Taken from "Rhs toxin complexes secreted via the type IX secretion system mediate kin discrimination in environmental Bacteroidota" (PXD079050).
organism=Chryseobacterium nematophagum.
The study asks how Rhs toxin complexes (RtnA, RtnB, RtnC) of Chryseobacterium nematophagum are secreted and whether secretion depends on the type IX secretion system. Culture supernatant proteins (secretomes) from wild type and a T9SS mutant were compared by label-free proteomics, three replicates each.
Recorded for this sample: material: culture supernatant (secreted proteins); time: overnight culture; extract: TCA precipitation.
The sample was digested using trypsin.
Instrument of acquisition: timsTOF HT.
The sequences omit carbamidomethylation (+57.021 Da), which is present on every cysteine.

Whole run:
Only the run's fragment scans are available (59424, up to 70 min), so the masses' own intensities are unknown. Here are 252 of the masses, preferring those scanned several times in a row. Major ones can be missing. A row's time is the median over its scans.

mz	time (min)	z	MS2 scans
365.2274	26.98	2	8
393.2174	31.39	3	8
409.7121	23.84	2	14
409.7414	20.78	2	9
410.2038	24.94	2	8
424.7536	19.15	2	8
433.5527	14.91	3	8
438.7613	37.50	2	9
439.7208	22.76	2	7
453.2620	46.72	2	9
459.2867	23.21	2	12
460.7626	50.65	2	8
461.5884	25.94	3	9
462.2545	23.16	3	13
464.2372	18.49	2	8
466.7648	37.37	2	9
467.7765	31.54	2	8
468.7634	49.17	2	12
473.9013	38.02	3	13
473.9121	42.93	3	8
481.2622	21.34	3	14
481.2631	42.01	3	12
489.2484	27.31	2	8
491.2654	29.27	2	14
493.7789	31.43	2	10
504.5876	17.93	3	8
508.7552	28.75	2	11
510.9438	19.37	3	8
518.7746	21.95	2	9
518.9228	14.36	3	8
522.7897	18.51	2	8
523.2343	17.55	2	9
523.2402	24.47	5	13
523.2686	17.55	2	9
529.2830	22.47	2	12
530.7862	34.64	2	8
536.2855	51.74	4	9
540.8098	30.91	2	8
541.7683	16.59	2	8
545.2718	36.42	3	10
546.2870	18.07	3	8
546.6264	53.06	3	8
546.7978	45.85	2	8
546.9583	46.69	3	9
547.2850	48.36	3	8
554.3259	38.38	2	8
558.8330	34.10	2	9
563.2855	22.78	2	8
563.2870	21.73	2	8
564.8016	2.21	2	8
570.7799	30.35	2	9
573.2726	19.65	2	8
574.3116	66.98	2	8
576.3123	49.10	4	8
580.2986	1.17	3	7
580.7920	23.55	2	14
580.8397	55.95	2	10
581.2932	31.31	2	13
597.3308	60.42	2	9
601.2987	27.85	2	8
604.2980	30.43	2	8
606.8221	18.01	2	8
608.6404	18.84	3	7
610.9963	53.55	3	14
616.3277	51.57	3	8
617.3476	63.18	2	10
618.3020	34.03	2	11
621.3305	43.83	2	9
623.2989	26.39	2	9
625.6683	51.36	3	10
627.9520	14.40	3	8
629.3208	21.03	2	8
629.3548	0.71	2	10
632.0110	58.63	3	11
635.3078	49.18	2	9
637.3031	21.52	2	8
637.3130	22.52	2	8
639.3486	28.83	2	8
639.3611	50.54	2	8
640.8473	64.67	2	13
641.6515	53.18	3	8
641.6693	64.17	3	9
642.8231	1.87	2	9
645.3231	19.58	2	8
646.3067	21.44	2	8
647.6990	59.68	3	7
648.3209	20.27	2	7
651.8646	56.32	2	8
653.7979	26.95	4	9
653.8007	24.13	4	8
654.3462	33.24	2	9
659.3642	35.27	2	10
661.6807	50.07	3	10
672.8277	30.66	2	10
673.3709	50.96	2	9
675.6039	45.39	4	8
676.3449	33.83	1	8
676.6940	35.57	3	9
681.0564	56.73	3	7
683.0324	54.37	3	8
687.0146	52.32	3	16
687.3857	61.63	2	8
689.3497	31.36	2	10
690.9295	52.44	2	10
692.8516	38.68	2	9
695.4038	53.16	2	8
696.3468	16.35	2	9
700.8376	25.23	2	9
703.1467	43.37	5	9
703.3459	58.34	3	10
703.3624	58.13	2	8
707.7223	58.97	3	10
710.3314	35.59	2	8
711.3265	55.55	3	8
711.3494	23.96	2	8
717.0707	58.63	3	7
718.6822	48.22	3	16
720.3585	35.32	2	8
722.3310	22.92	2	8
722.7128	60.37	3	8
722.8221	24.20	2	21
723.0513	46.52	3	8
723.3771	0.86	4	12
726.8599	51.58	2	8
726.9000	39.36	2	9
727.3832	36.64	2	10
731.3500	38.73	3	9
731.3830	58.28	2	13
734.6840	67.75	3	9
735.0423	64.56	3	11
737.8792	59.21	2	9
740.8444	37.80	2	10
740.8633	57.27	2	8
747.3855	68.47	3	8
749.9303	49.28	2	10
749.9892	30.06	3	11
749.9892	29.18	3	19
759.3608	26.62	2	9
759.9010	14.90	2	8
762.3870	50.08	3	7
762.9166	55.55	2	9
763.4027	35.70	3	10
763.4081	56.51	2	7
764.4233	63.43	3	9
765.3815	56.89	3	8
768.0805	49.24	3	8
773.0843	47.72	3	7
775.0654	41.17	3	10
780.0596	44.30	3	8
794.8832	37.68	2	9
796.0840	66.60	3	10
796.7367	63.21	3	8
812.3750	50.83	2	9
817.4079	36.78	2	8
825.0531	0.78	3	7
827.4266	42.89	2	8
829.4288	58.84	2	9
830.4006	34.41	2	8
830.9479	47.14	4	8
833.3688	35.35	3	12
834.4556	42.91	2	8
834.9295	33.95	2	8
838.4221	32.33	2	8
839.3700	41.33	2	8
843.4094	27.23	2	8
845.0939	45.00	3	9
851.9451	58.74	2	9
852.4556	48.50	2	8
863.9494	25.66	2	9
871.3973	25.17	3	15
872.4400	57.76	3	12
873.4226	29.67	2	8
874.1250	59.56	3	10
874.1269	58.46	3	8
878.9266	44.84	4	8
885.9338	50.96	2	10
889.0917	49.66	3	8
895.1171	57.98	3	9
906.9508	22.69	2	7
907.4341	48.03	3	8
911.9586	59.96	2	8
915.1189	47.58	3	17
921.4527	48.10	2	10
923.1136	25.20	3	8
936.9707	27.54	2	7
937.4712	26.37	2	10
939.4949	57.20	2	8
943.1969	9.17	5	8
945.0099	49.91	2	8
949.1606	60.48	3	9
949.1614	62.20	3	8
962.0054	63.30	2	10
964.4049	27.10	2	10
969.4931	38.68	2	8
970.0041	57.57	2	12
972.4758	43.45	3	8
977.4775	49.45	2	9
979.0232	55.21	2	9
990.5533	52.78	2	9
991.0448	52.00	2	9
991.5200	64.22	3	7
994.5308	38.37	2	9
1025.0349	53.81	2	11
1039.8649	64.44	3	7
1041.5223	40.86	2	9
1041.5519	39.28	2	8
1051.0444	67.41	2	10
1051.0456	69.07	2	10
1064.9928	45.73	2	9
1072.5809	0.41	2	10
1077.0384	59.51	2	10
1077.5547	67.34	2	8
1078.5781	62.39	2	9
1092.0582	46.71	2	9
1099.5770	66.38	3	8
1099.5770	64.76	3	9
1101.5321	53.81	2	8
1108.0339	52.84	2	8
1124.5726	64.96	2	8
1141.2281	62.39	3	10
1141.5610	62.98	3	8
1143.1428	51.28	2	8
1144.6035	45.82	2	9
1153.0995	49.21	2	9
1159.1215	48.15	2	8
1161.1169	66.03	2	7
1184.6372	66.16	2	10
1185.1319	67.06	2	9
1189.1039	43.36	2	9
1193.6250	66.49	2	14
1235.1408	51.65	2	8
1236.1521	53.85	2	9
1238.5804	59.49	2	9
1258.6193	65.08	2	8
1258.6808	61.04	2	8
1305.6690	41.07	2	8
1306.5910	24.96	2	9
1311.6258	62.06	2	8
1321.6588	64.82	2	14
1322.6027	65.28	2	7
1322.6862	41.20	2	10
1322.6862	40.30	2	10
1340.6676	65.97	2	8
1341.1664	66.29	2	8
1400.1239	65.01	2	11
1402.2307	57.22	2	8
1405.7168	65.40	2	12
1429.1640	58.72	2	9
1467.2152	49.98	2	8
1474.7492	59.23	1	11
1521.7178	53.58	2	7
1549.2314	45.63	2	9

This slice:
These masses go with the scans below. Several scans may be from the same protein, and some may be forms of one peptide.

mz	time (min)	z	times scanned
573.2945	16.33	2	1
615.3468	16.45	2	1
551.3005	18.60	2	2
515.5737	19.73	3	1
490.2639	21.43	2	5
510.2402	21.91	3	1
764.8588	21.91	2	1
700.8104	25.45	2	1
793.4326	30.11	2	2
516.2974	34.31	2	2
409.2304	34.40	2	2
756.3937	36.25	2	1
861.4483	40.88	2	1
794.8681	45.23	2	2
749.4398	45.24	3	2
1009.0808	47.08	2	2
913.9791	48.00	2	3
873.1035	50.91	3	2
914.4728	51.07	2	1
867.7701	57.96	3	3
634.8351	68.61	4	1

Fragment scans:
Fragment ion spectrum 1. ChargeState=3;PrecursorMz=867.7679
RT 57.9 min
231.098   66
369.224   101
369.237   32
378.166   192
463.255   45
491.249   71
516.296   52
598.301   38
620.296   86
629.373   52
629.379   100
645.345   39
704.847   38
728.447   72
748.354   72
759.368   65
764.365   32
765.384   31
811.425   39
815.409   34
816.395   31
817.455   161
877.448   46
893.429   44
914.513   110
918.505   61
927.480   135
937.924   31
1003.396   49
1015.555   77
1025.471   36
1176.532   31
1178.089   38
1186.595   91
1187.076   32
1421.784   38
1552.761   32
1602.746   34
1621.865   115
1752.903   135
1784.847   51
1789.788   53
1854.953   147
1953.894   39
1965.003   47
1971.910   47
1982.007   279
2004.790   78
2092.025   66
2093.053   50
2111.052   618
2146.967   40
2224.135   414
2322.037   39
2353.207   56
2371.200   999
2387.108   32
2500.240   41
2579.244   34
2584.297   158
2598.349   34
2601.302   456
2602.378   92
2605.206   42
Leading candidate: TEFLEQTMAEDFKLTPFNQLAK
Assignment confidence: almost certain
Peak labels:
- 231.098: b(2)
- 378.166: b(3)
- 463.255: a(4)
- 491.249: b(4)
- 516.296: y(9)++
- 620.296: b(5)
- 748.354: b(6)
- 811.425: y(14)++
- 817.455: y(7)
- 918.505: y(8)
- 927.480: y(16)++
- 1421.784: y(12)
- 1621.865: y(14)
- 1752.903: y(15)
- 1784.847: b(15)
- 1965.003: y(17)-NH3
- 1982.007: y(17)
- 2093.053: y(18)-H2O
- 2111.052: y(18)
- 2224.135: y(19)
- 2353.207: y(20)-H2O
- 2371.200: y(20)
- 2500.240: y(21)
- 2601.302: precursor

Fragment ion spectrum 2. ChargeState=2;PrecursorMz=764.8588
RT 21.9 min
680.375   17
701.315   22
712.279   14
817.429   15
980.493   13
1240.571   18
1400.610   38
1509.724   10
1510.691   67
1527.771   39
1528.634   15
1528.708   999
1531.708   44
Leading candidate: KCMEYHTQYLR
Assignment confidence: highly likely
Peak labels:
- 680.375: y(5)
- 712.279: b(5)
- 817.429: y(6)
- 980.493: y(7)
- 1240.571: y(9)
- 1400.610: y(10)
- 1528.708: precursor

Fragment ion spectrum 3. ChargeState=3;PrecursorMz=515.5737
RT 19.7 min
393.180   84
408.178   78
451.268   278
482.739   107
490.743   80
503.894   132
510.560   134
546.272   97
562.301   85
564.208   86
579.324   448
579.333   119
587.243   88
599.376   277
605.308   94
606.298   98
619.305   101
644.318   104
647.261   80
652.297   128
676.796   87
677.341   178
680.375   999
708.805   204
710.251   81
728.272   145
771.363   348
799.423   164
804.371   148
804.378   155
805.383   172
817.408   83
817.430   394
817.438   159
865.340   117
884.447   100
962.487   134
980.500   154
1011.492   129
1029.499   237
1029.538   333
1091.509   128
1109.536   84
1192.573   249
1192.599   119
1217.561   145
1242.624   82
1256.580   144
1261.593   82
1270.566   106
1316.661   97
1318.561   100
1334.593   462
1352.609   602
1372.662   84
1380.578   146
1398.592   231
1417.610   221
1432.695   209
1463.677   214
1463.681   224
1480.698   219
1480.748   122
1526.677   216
Relative to scan 2, this peptide measures about 16.00 Da heavier. The peaks in common include that scan's y(5), y(6) and y(7). Moved by the same mass: scan 2's b(5) to 728.272, y(9) to 1256.580.
Leading candidate: KCM[+15.9949]EYHTQYLR
Assignment confidence: almost certain
Peak labels:
- 393.180: internal-TQY
- 408.178: a(3)
- 451.268: y(3)
- 490.743: y(7)++
- 546.272: y(8)-H2O++
- 562.301: y(4)-NH3
- 579.324: y(4)
- 676.796: b(10)-H2O++
- 680.375: y(5)
- 708.805: y(10)++
- 710.251: b(5)-H2O
- 728.272: b(5)
- 799.423: y(6)-H2O
- 817.430: y(6)
- 865.340: b(6)
- 962.487: y(7)-H2O
- 980.500: y(7)
- 1091.509: y(8)-H2O
- 1109.536: y(8)
- 1192.573: y(9)-CH4SO
- 1256.580: y(9)
- 1352.609: y(10)-CH4SO
- 1398.592: y(10)-H2O

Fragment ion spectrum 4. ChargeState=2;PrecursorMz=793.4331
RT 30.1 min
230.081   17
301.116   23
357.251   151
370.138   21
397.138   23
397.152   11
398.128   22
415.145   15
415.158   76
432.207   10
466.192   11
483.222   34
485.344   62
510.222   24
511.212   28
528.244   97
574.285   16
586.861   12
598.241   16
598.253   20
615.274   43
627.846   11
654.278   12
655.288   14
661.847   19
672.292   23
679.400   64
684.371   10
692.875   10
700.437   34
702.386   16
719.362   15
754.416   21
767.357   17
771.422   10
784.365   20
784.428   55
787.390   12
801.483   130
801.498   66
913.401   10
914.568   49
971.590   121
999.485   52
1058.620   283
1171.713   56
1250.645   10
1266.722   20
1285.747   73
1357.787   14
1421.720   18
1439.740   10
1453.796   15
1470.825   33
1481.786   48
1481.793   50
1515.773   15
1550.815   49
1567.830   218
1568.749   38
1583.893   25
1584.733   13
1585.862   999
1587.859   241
Leading candidate: EGNNISLVN[+0.9840]GKAALGK
Assignment confidence: about even
Competing matches: EGNNSILVN[+0.9840]GKAALGK - less likely
The peaks leave doubt about the order of one residue pair.
Peak labels (top candidate):
- 301.116: b(3)
- 397.152: b(4)-H2O
- 398.128: b(4)-NH3
- 415.158: b(4)
- 510.222: b(5)-H2O
- 511.212: b(5)-NH3
- 528.244: b(5)
- 598.241: b(6)-NH3
- 615.274: b(6)
- 784.428: precursor-H2O++
- 971.590: y(10)
- 999.485: b(10)
- 1058.620: y(11)
- 1171.713: y(12)
- 1285.747: y(13)
- 1421.720: b(15)-H2O
- 1439.740: b(15)
- 1585.862: precursor

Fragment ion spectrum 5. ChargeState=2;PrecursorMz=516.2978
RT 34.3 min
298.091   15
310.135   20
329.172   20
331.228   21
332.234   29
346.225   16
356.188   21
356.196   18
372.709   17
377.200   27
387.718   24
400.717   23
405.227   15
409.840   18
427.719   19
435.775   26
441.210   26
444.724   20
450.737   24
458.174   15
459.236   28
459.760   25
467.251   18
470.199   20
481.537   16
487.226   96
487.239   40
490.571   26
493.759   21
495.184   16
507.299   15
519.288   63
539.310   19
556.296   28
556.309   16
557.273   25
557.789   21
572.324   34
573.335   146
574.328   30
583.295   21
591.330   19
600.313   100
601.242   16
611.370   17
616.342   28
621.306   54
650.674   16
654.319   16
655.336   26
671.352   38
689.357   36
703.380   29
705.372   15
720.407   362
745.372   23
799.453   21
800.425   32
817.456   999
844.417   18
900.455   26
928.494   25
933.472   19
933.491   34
Leading candidate: LTPFNQLAK
Assignment confidence: almost certain
Peak labels:
- 331.228: y(3)
- 400.717: y(7)-NH3++
- 459.760: y(8)++
- 487.226: internal-PFNQ
- 507.299: precursor-H2O++
- 556.309: y(5)-NH3
- 573.335: y(5)
- 600.313: internal-PFNQL
- 671.352: internal-PFNQLA
- 703.380: y(6)-NH3
- 720.407: y(6)
- 800.425: y(7)-NH3
- 817.456: y(7)

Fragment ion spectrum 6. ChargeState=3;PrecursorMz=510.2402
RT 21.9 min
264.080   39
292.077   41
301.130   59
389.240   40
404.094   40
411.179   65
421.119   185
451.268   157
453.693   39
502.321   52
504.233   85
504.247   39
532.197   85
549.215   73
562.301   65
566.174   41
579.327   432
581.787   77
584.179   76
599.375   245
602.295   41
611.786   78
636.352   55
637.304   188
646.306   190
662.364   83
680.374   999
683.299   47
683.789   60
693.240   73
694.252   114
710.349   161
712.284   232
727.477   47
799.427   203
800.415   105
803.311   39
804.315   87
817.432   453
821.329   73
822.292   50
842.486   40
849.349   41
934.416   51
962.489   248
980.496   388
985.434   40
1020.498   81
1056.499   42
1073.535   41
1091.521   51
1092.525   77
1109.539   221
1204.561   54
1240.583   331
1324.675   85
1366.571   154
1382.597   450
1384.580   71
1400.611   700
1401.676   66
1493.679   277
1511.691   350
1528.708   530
The same neutral mass as scan 2, at another charge and at about the same time. The peaks in common include scan 2's b(5), y(5), y(6), y(7), y(9) and y(10).
Leading candidate: KCMEYHTQYLR
Assignment confidence: almost certain
Peak labels:
- 292.077: internal-CM
- 301.130: internal-YH
- 421.119: internal-CME
- 451.268: y(3)
- 504.233: precursor-H2O+++
- 549.215: b(4)
- 562.301: y(4)-NH3
- 579.327: y(4)
- 611.786: y(9)-H2O++
- 662.364: y(5)-H2O
- 680.374: y(5)
- 712.284: b(5)
- 799.427: y(6)-H2O
- 817.432: y(6)
- 962.489: y(7)-H2O
- 980.496: y(7)
- 1091.521: y(8)-H2O
- 1109.539: y(8)
- 1240.583: y(9)
- 1382.597: y(10)-H2O
- 1400.611: y(10)
- 1528.708: precursor

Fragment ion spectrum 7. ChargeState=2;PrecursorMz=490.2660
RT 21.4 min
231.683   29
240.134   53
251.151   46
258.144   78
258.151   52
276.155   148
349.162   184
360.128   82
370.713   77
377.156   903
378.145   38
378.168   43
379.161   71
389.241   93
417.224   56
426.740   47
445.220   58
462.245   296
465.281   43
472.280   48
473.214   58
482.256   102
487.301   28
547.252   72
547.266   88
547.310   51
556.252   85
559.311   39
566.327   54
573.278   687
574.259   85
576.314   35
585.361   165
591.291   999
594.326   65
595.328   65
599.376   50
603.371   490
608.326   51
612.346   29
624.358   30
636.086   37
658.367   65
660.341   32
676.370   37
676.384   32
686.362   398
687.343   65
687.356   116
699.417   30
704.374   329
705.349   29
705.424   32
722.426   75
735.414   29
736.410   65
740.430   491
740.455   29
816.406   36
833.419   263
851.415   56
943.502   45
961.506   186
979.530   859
Leading candidate: no confident match

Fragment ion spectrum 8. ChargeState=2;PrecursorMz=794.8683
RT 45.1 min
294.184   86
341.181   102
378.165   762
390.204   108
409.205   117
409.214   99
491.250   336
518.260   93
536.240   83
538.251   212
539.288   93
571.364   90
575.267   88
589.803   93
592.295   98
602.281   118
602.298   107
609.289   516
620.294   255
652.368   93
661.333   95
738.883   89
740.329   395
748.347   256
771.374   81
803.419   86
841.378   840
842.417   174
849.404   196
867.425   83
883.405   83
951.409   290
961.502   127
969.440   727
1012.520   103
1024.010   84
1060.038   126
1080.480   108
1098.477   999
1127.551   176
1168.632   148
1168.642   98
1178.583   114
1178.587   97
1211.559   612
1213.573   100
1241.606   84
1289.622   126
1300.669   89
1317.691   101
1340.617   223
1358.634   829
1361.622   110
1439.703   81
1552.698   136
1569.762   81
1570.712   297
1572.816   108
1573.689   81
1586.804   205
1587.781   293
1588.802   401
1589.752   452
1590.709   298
Relative to scan 1, the neutral mass is about 1012.56 Da lighter. Shared peaks include scan 1's b(3), b(4), b(5) and b(6). Moved by the same mass: that scan's y(15) to 740.329 (y(6) here), y(17) to 969.440 (y(8) here), y(18) to 1098.477 (y(9) here), y(19) to 1211.559 (y(10) here), y(20) to 1358.634 (y(11) here).
Leading candidate: TEFLEQTMAEDFK
Assignment confidence: almost certain
Peak labels:
- 294.184: y(2)
- 378.165: b(3)
- 390.204: internal-EFL
- 409.205: y(3)
- 491.250: b(4)
- 518.260: internal-FLEQ
- 538.251: y(4)
- 592.295: a(5)
- 602.281: b(5)-H2O
- 609.289: y(5)
- 620.294: b(5)
- 740.329: y(6)
- 748.347: b(6)
- 841.378: y(7)
- 849.404: b(7)
- 969.440: y(8)
- 1080.480: y(9)-H2O
- 1098.477: y(9)
- 1211.559: y(10)
- 1340.617: y(11)-H2O
- 1358.634: y(11)

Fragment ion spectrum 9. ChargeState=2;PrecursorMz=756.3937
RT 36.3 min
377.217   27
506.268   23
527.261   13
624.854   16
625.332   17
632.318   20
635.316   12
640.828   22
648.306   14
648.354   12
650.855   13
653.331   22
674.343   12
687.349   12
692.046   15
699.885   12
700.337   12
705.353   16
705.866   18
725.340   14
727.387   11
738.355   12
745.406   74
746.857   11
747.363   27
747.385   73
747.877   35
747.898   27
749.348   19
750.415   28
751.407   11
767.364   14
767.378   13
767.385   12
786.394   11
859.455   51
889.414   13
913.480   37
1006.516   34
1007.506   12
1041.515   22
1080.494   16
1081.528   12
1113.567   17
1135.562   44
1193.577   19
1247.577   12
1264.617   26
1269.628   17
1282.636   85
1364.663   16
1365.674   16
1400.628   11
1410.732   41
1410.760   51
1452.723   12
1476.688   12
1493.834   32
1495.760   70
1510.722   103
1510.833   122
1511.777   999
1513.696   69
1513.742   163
Leading candidate: TKFEFNPSEIATK
Assignment confidence: almost certain
Peak labels:
- 377.217: b(3)
- 506.268: b(4)
- 625.332: a(5)
- 635.316: b(5)-H2O
- 648.354: y(6)
- 653.331: b(5)
- 674.343: b(12)-H2O++
- 705.866: y(12)++
- 727.387: y(7)-H2O
- 745.406: y(7)
- 747.385: precursor-H2O++
- 747.877: precursor-NH3++
- 749.348: b(6)-H2O
- 767.378: b(6)
- 859.455: y(8)
- 1006.516: y(9)
- 1080.494: b(9)
- 1135.562: y(10)
- 1193.577: b(10)
- 1247.577: b(11)-NH3
- 1264.617: b(11)
- 1282.636: y(11)
- 1365.674: b(12)
- 1410.732: y(12)
- 1511.777: precursor

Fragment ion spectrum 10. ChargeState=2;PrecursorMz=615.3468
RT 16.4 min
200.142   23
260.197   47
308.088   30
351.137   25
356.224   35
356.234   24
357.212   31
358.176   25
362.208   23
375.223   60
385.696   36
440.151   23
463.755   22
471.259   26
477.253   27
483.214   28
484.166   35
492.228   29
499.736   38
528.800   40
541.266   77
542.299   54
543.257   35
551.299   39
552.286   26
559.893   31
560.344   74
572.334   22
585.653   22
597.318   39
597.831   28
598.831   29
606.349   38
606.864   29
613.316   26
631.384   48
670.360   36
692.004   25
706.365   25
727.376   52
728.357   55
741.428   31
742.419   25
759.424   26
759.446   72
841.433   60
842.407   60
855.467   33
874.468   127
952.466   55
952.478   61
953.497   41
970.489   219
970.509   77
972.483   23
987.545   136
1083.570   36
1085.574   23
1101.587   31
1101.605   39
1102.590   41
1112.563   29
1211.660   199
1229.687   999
Leading candidate: KNLDQAGKDIK
Assignment confidence: almost certain
Peak labels:
- 260.197: y(2)
- 356.234: b(3)
- 357.212: y(3)-H2O
- 375.223: y(3)
- 471.259: b(4)
- 542.299: b(10)++
- 551.299: y(10)++
- 560.344: y(5)
- 606.349: precursor-H2O++
- 631.384: y(6)
- 670.360: b(6)
- 727.376: b(7)
- 741.428: y(7)-H2O
- 742.419: y(7)-NH3
- 759.446: y(7)
- 855.467: b(8)
- 874.468: y(8)
- 952.478: b(9)-H2O
- 970.489: b(9)
- 970.509: y(9)-NH3
- 987.545: y(9)
- 1083.570: b(10)
- 1101.587: y(10)
- 1102.590: y(10) M+1
- 1229.687: precursor

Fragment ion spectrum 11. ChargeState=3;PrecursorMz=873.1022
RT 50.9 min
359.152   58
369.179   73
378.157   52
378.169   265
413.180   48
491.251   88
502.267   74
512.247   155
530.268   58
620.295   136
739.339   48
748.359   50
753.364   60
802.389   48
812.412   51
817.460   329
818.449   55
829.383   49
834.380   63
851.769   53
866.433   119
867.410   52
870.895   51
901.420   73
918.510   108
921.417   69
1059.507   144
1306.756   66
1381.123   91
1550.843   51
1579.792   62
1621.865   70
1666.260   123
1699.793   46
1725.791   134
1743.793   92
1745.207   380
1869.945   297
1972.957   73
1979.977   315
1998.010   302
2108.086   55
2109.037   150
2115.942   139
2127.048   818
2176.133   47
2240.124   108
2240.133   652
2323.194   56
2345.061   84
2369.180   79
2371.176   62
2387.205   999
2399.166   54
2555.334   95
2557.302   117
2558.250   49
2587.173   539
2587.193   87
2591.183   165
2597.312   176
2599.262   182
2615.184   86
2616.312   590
Relative to scan 1, this peptide measures about 16.00 Da heavier. The peaks in common include that scan's b(3), b(4), b(5), b(6), y(7), y(8) and y(14). Shifted by that mass: scan 1's y(17) to 1998.010, y(18) to 2127.048, y(19) to 2240.124, y(20) to 2387.205.
Leading candidate: TEFLEQTM[+15.9949]AEDFKLTPFNQLAK
Assignment confidence: highly likely
Peak labels:
- 378.169: b(3)
- 491.251: b(4)
- 620.295: b(5)
- 748.359: b(6)
- 817.460: y(7)
- 851.769: precursor-CH4SO+++
- 918.510: y(8)
- 1306.756: y(11)
- 1621.865: y(14)
- 1699.793: b(14)
- 1869.945: y(16)
- 1998.010: y(17)
- 2109.037: y(18)-H2O
- 2127.048: y(18)
- 2176.133: y(19)-CH4SO
- 2240.124: y(19)
- 2323.194: y(20)-CH4SO
- 2369.180: y(20)-H2O
- 2387.205: y(20)

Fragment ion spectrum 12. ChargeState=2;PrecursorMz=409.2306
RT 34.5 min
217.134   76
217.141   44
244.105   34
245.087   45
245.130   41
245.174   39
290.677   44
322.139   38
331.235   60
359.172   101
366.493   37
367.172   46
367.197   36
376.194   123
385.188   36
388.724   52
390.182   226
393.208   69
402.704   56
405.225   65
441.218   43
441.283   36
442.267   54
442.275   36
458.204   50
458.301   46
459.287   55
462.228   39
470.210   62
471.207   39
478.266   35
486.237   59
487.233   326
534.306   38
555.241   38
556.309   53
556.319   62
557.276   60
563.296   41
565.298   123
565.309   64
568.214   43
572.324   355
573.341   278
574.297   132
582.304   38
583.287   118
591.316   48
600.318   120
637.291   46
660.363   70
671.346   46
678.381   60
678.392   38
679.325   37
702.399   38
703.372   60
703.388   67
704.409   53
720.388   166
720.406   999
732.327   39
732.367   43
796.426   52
Against scan 5, the neutral mass is about 214.13 Da lighter. Recurring here: scan 5's y(3), y(5) and y(6).
Leading candidate: PFNQLAK
Assignment confidence: almost certain
Peak labels:
- 217.134: a(2)
- 245.130: b(2)
- 331.235: y(3)
- 359.172: b(3)
- 441.283: y(4)-H2O
- 442.267: y(4)-NH3
- 459.287: y(4)
- 470.210: b(4)-NH3
- 487.233: b(4)
- 556.309: y(5)-NH3
- 572.324: a(5)
- 573.341: y(5)
- 582.304: b(5)-H2O
- 583.287: b(5)-NH3
- 600.318: b(5)
- 671.346: b(6)
- 703.372: y(6)-NH3
- 720.406: y(6)

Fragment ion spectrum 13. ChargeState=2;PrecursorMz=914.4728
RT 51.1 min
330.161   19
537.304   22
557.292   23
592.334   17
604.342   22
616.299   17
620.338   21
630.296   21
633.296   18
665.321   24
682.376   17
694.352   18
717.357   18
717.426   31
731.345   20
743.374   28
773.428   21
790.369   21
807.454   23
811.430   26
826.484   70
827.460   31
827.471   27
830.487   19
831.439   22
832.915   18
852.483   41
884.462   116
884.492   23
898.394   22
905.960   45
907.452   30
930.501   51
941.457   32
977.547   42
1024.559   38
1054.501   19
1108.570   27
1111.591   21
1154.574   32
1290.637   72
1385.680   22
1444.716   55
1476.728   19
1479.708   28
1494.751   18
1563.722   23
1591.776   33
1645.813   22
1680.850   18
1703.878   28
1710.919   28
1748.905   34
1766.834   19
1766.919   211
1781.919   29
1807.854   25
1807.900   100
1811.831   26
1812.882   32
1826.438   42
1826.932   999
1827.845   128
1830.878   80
Leading candidate: N[+0.9840]TLINYNNYITNLTR
Assignment confidence: about even
Peak labels:
- 330.161: b(3)
- 557.292: b(5)
- 604.342: y(5)
- 717.426: y(6)
- 905.960: precursor-NH3++
- 1108.570: y(9)
- 1385.680: y(11)

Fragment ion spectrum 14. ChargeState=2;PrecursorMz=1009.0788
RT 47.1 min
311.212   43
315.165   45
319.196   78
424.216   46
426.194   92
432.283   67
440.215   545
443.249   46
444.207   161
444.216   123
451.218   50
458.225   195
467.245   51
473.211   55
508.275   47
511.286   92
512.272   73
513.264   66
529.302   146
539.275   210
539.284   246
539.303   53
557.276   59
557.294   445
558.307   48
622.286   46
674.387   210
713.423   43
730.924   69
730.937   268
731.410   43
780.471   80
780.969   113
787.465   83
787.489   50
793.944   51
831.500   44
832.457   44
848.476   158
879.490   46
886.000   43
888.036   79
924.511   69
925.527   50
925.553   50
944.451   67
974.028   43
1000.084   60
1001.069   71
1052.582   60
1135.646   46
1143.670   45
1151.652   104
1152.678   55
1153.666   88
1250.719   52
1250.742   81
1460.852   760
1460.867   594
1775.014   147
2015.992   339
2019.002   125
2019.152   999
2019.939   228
Leading candidate: IENTVPLVVQHLQNIATK
Assignment confidence: almost certain
Peak labels:
- 315.165: internal-NTV
- 319.196: y(3)
- 432.283: y(4)
- 440.215: b(4)-H2O
- 444.207: internal-ENTV
- 458.225: b(4)
- 529.302: y(5)-NH3
- 539.284: b(5)-H2O
- 557.294: b(5)
- 674.387: y(6)
- 730.937: y(13)++
- 780.471: y(14)++
- 780.969: y(14)++ M+1
- 787.465: y(7)
- 848.476: b(8)-H2O
- 879.490: y(16)-NH3++
- 924.511: y(8)
- 1000.084: precursor-H2O++
- 1052.582: y(9)
- 1151.652: y(10)
- 1250.719: y(11)
- 1460.852: y(13)
- 1775.014: y(16)

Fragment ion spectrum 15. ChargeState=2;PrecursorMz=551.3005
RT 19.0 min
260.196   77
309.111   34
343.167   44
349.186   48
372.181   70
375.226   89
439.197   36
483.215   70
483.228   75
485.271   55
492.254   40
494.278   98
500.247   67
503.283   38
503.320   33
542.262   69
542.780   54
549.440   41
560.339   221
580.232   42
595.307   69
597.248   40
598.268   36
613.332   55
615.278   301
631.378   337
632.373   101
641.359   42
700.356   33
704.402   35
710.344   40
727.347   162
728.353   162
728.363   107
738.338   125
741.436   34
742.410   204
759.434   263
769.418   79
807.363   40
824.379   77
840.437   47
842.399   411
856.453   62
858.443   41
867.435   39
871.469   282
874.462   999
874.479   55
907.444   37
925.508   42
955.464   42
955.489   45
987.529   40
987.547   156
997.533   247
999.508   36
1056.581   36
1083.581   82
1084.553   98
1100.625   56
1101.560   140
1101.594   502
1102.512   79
Against scan 10, this peptide measures about 128.09 Da lighter. Recurring here: that scan's y(2), y(3), y(5), y(6), y(7), y(8) and y(9). Shifted by that mass: that scan's b(4) to 343.167 (b(3) here), b(6) to 542.262 (b(5) here), b(9) to 842.399 (b(8) here), b(10) to 955.489 (b(9) here).
Leading candidate: NLDQAGKDIK
Assignment confidence: almost certain
Peak labels:
- 260.196: y(2)
- 343.167: b(3)
- 375.226: y(3)
- 485.271: y(9)-H2O++
- 494.278: y(9)++
- 503.320: y(4)
- 542.262: b(5)
- 542.780: precursor-NH3++
- 560.339: y(5)
- 631.378: y(6)
- 710.344: b(7)-NH3
- 741.436: y(7)-H2O
- 742.410: y(7)-NH3
- 759.434: y(7)
- 824.379: b(8)-H2O
- 842.399: b(8)
- 856.453: y(8)-H2O
- 874.462: y(8)
- 955.489: b(9)
- 987.547: y(9)
- 1101.594: precursor

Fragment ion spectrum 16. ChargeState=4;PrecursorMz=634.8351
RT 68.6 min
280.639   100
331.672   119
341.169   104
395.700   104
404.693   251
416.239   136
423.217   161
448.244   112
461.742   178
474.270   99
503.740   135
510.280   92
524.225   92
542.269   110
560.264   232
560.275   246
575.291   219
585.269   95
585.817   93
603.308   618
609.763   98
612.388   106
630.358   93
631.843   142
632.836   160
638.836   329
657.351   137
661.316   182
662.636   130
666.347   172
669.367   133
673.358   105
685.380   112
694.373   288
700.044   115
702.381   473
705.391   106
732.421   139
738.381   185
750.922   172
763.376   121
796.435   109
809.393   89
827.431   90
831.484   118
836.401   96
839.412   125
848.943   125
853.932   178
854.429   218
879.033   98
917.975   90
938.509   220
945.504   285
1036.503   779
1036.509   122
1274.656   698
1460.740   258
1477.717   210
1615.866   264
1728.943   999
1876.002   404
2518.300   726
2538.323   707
Leading candidate: RHEHTFLDLISELDKVEGIER
Assignment confidence: almost certain
Peak labels:
- 280.639: b(4)++
- 404.693: b(6)++
- 423.217: b(3)
- 474.270: y(4)
- 542.269: b(4)-H2O
- 560.264: b(4)
- 575.291: b(9)++
- 603.308: y(5)
- 631.843: b(10)++
- 661.316: b(5)
- 666.347: b(11)-H2O++
- 685.380: y(12)-H2O++
- 694.373: y(12)++
- 702.381: y(6)
- 750.922: y(13)++
- 853.932: b(14)++
- 854.429: b(14)++ M+1
- 917.975: b(15)++
- 938.509: y(16)++
- 945.504: y(8)
- 1036.503: b(8)
- 1274.656: y(11)
- 1460.740: b(12)-H2O
- 1615.866: y(14)
- 1728.943: y(15)
- 1876.002: y(16)

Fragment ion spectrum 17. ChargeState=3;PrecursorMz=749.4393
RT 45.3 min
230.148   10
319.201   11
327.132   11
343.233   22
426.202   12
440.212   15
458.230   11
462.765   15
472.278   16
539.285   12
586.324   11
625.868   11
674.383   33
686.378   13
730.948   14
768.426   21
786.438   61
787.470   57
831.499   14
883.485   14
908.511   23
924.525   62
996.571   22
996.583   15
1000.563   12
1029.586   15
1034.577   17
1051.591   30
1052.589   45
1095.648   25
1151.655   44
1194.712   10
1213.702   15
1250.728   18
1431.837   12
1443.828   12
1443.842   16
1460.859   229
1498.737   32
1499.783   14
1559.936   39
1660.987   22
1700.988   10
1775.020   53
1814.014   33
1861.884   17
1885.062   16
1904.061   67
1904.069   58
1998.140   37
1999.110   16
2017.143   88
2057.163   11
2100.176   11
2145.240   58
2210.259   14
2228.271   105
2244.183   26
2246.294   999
Against scan 14, the neutral mass is about 229.15 Da heavier. Shared peaks include that scan's y(6), y(7), y(8), y(9), y(10), y(11), y(13) and y(16). Moved by the same mass: that scan's b(5) to 786.438 (b(7) here).
Leading candidate: TKIENTVPLVVQHLQNIATK
Assignment confidence: almost certain
Peak labels:
- 230.148: b(2)
- 319.201: y(3)
- 343.233: b(3)
- 462.765: y(8)++
- 472.278: b(4)
- 586.324: b(5)
- 625.868: y(11)++
- 674.383: y(6)
- 768.426: b(7)-H2O
- 786.438: b(7)
- 787.470: y(7)
- 883.485: b(8)
- 924.525: y(8)
- 996.571: b(9)
- 1000.563: y(18)-NH3++
- 1034.577: y(9)-H2O
- 1052.589: y(9)
- 1095.648: b(10)
- 1151.655: y(10)
- 1194.712: b(11)
- 1250.728: y(11)
- 1443.828: y(13)-NH3
- 1460.859: y(13)
- 1559.936: y(14)
- 1660.987: y(15)
- 1700.988: b(15)
- 1775.020: y(16)
- 1904.061: y(17)
- 1999.110: b(18)
- 2017.143: y(18)
- 2100.176: b(19)
- 2145.240: y(19)
- 2246.294: precursor

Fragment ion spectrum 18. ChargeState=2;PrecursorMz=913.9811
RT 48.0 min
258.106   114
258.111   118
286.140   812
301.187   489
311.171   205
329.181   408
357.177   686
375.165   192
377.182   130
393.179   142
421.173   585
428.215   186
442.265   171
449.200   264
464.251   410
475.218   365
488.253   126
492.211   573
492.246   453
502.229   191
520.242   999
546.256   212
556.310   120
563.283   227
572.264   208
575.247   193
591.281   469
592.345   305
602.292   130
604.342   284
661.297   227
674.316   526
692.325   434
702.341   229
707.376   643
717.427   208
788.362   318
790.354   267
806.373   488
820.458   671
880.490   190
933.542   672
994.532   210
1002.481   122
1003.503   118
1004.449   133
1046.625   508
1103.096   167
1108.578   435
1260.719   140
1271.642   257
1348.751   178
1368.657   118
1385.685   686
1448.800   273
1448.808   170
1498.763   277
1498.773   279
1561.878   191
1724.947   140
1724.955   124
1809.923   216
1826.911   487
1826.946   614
Leading candidate: NTLINYNNYITNLTR
Assignment confidence: almost certain
Peak labels:
- 301.187: a(3)
- 311.171: b(3)-H2O
- 329.181: b(3)
- 442.265: b(4)
- 492.246: internal-NYIT
- 556.310: b(5)
- 604.342: y(5)
- 702.341: b(6)-NH3
- 717.427: y(6)
- 880.490: y(7)
- 994.532: y(8)
- 1108.578: y(9)
- 1271.642: y(10)
- 1368.657: y(11)-NH3
- 1385.685: y(11)
- 1498.763: y(12)
- 1826.946: precursor

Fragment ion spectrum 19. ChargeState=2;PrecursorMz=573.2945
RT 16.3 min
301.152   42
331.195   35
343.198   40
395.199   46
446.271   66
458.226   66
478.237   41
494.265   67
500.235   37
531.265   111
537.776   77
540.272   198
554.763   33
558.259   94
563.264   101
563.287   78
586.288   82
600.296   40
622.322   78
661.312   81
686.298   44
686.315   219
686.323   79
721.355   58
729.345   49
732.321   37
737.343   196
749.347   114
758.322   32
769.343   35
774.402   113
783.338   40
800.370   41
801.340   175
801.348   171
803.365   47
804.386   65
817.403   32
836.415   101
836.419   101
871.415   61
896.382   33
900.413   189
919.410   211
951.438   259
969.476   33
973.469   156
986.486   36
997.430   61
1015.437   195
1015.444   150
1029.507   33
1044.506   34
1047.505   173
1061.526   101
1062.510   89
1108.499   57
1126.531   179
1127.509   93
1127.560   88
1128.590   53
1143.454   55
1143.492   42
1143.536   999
Leading candidate: AGDKIDEAAQK
Assignment confidence: highly likely
Peak labels:
- 500.235: b(10)++
- 537.776: y(10)++
- 600.296: b(6)
- 661.312: y(6)
- 729.345: b(7)
- 774.402: y(7)
- 783.338: b(8)-NH3
- 800.370: b(8)
- 871.415: b(9)
Apparently also in the isolation window: KDVDGAYM[+15.9949]TK, charge 2, m/z 572.27; its peaks: b(3) 343.198, b(4) 458.226, y(4) 558.259, y(6) 686.315, b(7) 749.347, y(7) 801.340, b(8) 896.382, y(8) 900.413, b(9) 997.430, y(9) 1015.437

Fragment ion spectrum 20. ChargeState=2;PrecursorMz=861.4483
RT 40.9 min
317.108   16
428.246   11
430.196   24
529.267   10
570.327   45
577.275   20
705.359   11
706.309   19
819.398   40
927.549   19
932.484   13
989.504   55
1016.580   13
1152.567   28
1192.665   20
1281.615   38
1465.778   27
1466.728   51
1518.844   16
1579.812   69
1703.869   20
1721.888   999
Leading candidate: AALGKEYGILESEWR
Assignment confidence: almost certain
Peak labels:
- 570.327: b(6)
- 577.275: y(4)
- 705.359: y(11)++
- 706.309: y(5)
- 819.398: y(6)
- 932.484: y(7)
- 989.504: y(8)
- 1016.580: b(10)
- 1152.567: y(9)
- 1281.615: y(10)
- 1466.728: y(12)
- 1579.812: y(13)
- 1721.888: precursor
Apparently also in the isolation window: SNDLVYTPIEEAIKK, charge 2, m/z 860.47; its peaks: b(3) 317.108, b(4) 430.196, y(8) 927.549, y(13) 1518.844

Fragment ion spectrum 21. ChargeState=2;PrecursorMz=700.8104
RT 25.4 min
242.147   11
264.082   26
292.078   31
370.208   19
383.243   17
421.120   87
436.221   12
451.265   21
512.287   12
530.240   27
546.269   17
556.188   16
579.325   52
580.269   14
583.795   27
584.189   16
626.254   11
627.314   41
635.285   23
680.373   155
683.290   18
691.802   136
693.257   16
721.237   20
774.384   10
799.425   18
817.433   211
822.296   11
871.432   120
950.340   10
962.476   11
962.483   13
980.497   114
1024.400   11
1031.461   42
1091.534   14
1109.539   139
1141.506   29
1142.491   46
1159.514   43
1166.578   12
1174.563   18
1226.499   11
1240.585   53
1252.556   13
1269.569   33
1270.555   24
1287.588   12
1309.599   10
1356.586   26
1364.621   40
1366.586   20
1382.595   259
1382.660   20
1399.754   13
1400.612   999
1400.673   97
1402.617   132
Relative to scan 6, the neutral mass is about 128.09 Da lighter. Shared peaks include that scan's y(3), y(4), y(5), y(6), y(7), y(8) and y(9). Moved by the same mass: scan 6's b(4) to 421.120 (b(3) here), b(5) to 584.189 (b(4) here).
Leading candidate: CMEYHTQYLR
Assignment confidence: almost certain
Peak labels:
- 264.082: a(2)
- 292.078: b(2)
- 421.120: b(3)
- 451.265: y(3)
- 530.240: internal-YHTQ
- 546.269: y(8)-H2O++
- 556.188: a(4)
- 579.325: y(4)
- 584.189: b(4)
- 680.373: y(5)
- 691.802: precursor-H2O++
- 721.237: b(5)
- 799.425: y(6)-H2O
- 817.433: y(6)
- 822.296: b(6)
- 950.340: b(7)
- 962.483: y(7)-H2O
- 980.497: y(7)
- 1091.534: y(8)-H2O
- 1109.539: y(8)
- 1226.499: b(9)
- 1240.585: y(9)
- 1400.612: precursor

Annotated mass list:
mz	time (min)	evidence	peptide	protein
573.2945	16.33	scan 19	AGDKIDEAAQK	Uncharacterized protein (A0A3M7TCW2)
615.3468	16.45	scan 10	KNLDQAGKDIK	Uncharacterized protein (A0A3M7TCW2)
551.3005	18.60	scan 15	NLDQAGKDIK	Uncharacterized protein (A0A3M7TCW2)
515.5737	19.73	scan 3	KCM[+15.9949]EYHTQYLR	Uncharacterized protein (A0A3M7L6N4)
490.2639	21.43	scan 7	not assigned	-
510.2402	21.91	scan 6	KCMEYHTQYLR	Uncharacterized protein (A0A3M7L6N4)
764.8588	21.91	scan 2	KCMEYHTQYLR	Uncharacterized protein (A0A3M7L6N4)
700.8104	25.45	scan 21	CMEYHTQYLR	Uncharacterized protein (A0A3M7L6N4)
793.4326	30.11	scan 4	EGNNISLVN[+0.9840]GKAALGK (only a guess)	-
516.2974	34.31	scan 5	LTPFNQLAK	Uncharacterized protein (A0A3M7L6N4)
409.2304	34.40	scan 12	PFNQLAK	Uncharacterized protein (A0A3M7L6N4)
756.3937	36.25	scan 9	TKFEFNPSEIATK	Uncharacterized protein (A0A3M7L6N4)
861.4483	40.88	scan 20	AALGKEYGILESEWR	Uncharacterized protein (A0A3M7L6N4)
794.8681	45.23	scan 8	TEFLEQTMAEDFK	Uncharacterized protein (A0A3M7L6N4)
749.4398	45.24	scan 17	TKIENTVPLVVQHLQNIATK	Uncharacterized protein (A0A3M7L6N4)
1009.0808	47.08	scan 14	IENTVPLVVQHLQNIATK	Uncharacterized protein (A0A3M7L6N4)
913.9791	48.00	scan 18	NTLINYNNYITNLTR	Uncharacterized protein (A0A3M7L6N4)
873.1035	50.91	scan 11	TEFLEQTM[+15.9949]AEDFKLTPFNQLAK	Uncharacterized protein (A0A3M7L6N4)
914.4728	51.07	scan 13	N[+0.9840]TLINYNNYITNLTR (uncertain)	Uncharacterized protein (A0A3M7L6N4), if the peptide is right
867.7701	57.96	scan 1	TEFLEQTMAEDFKLTPFNQLAK	Uncharacterized protein (A0A3M7L6N4)
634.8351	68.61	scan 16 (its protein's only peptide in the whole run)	RHEHTFLDLISELDKVEGIER	mtaB (rests on one peptide)

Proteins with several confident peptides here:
- Scans 1, 2, 3, 5, 6, 8, 9, 11, 12, 14, 17, 18, 20 and 21: 11 peptides of Uncharacterized protein (D1632_12245, A0A3M7L6N4). These scans cover residues 38-57, 69-83, 103-128, 139-151 and 172-193 of its 193 residues. Scan 13 may belong here too.
- Scans 10, 15 and 19: 3 peptides of Uncharacterized protein (D1631_03695, A0A3M7TCW2). These scans cover residues 69-79 and 82-92 of its 126 residues.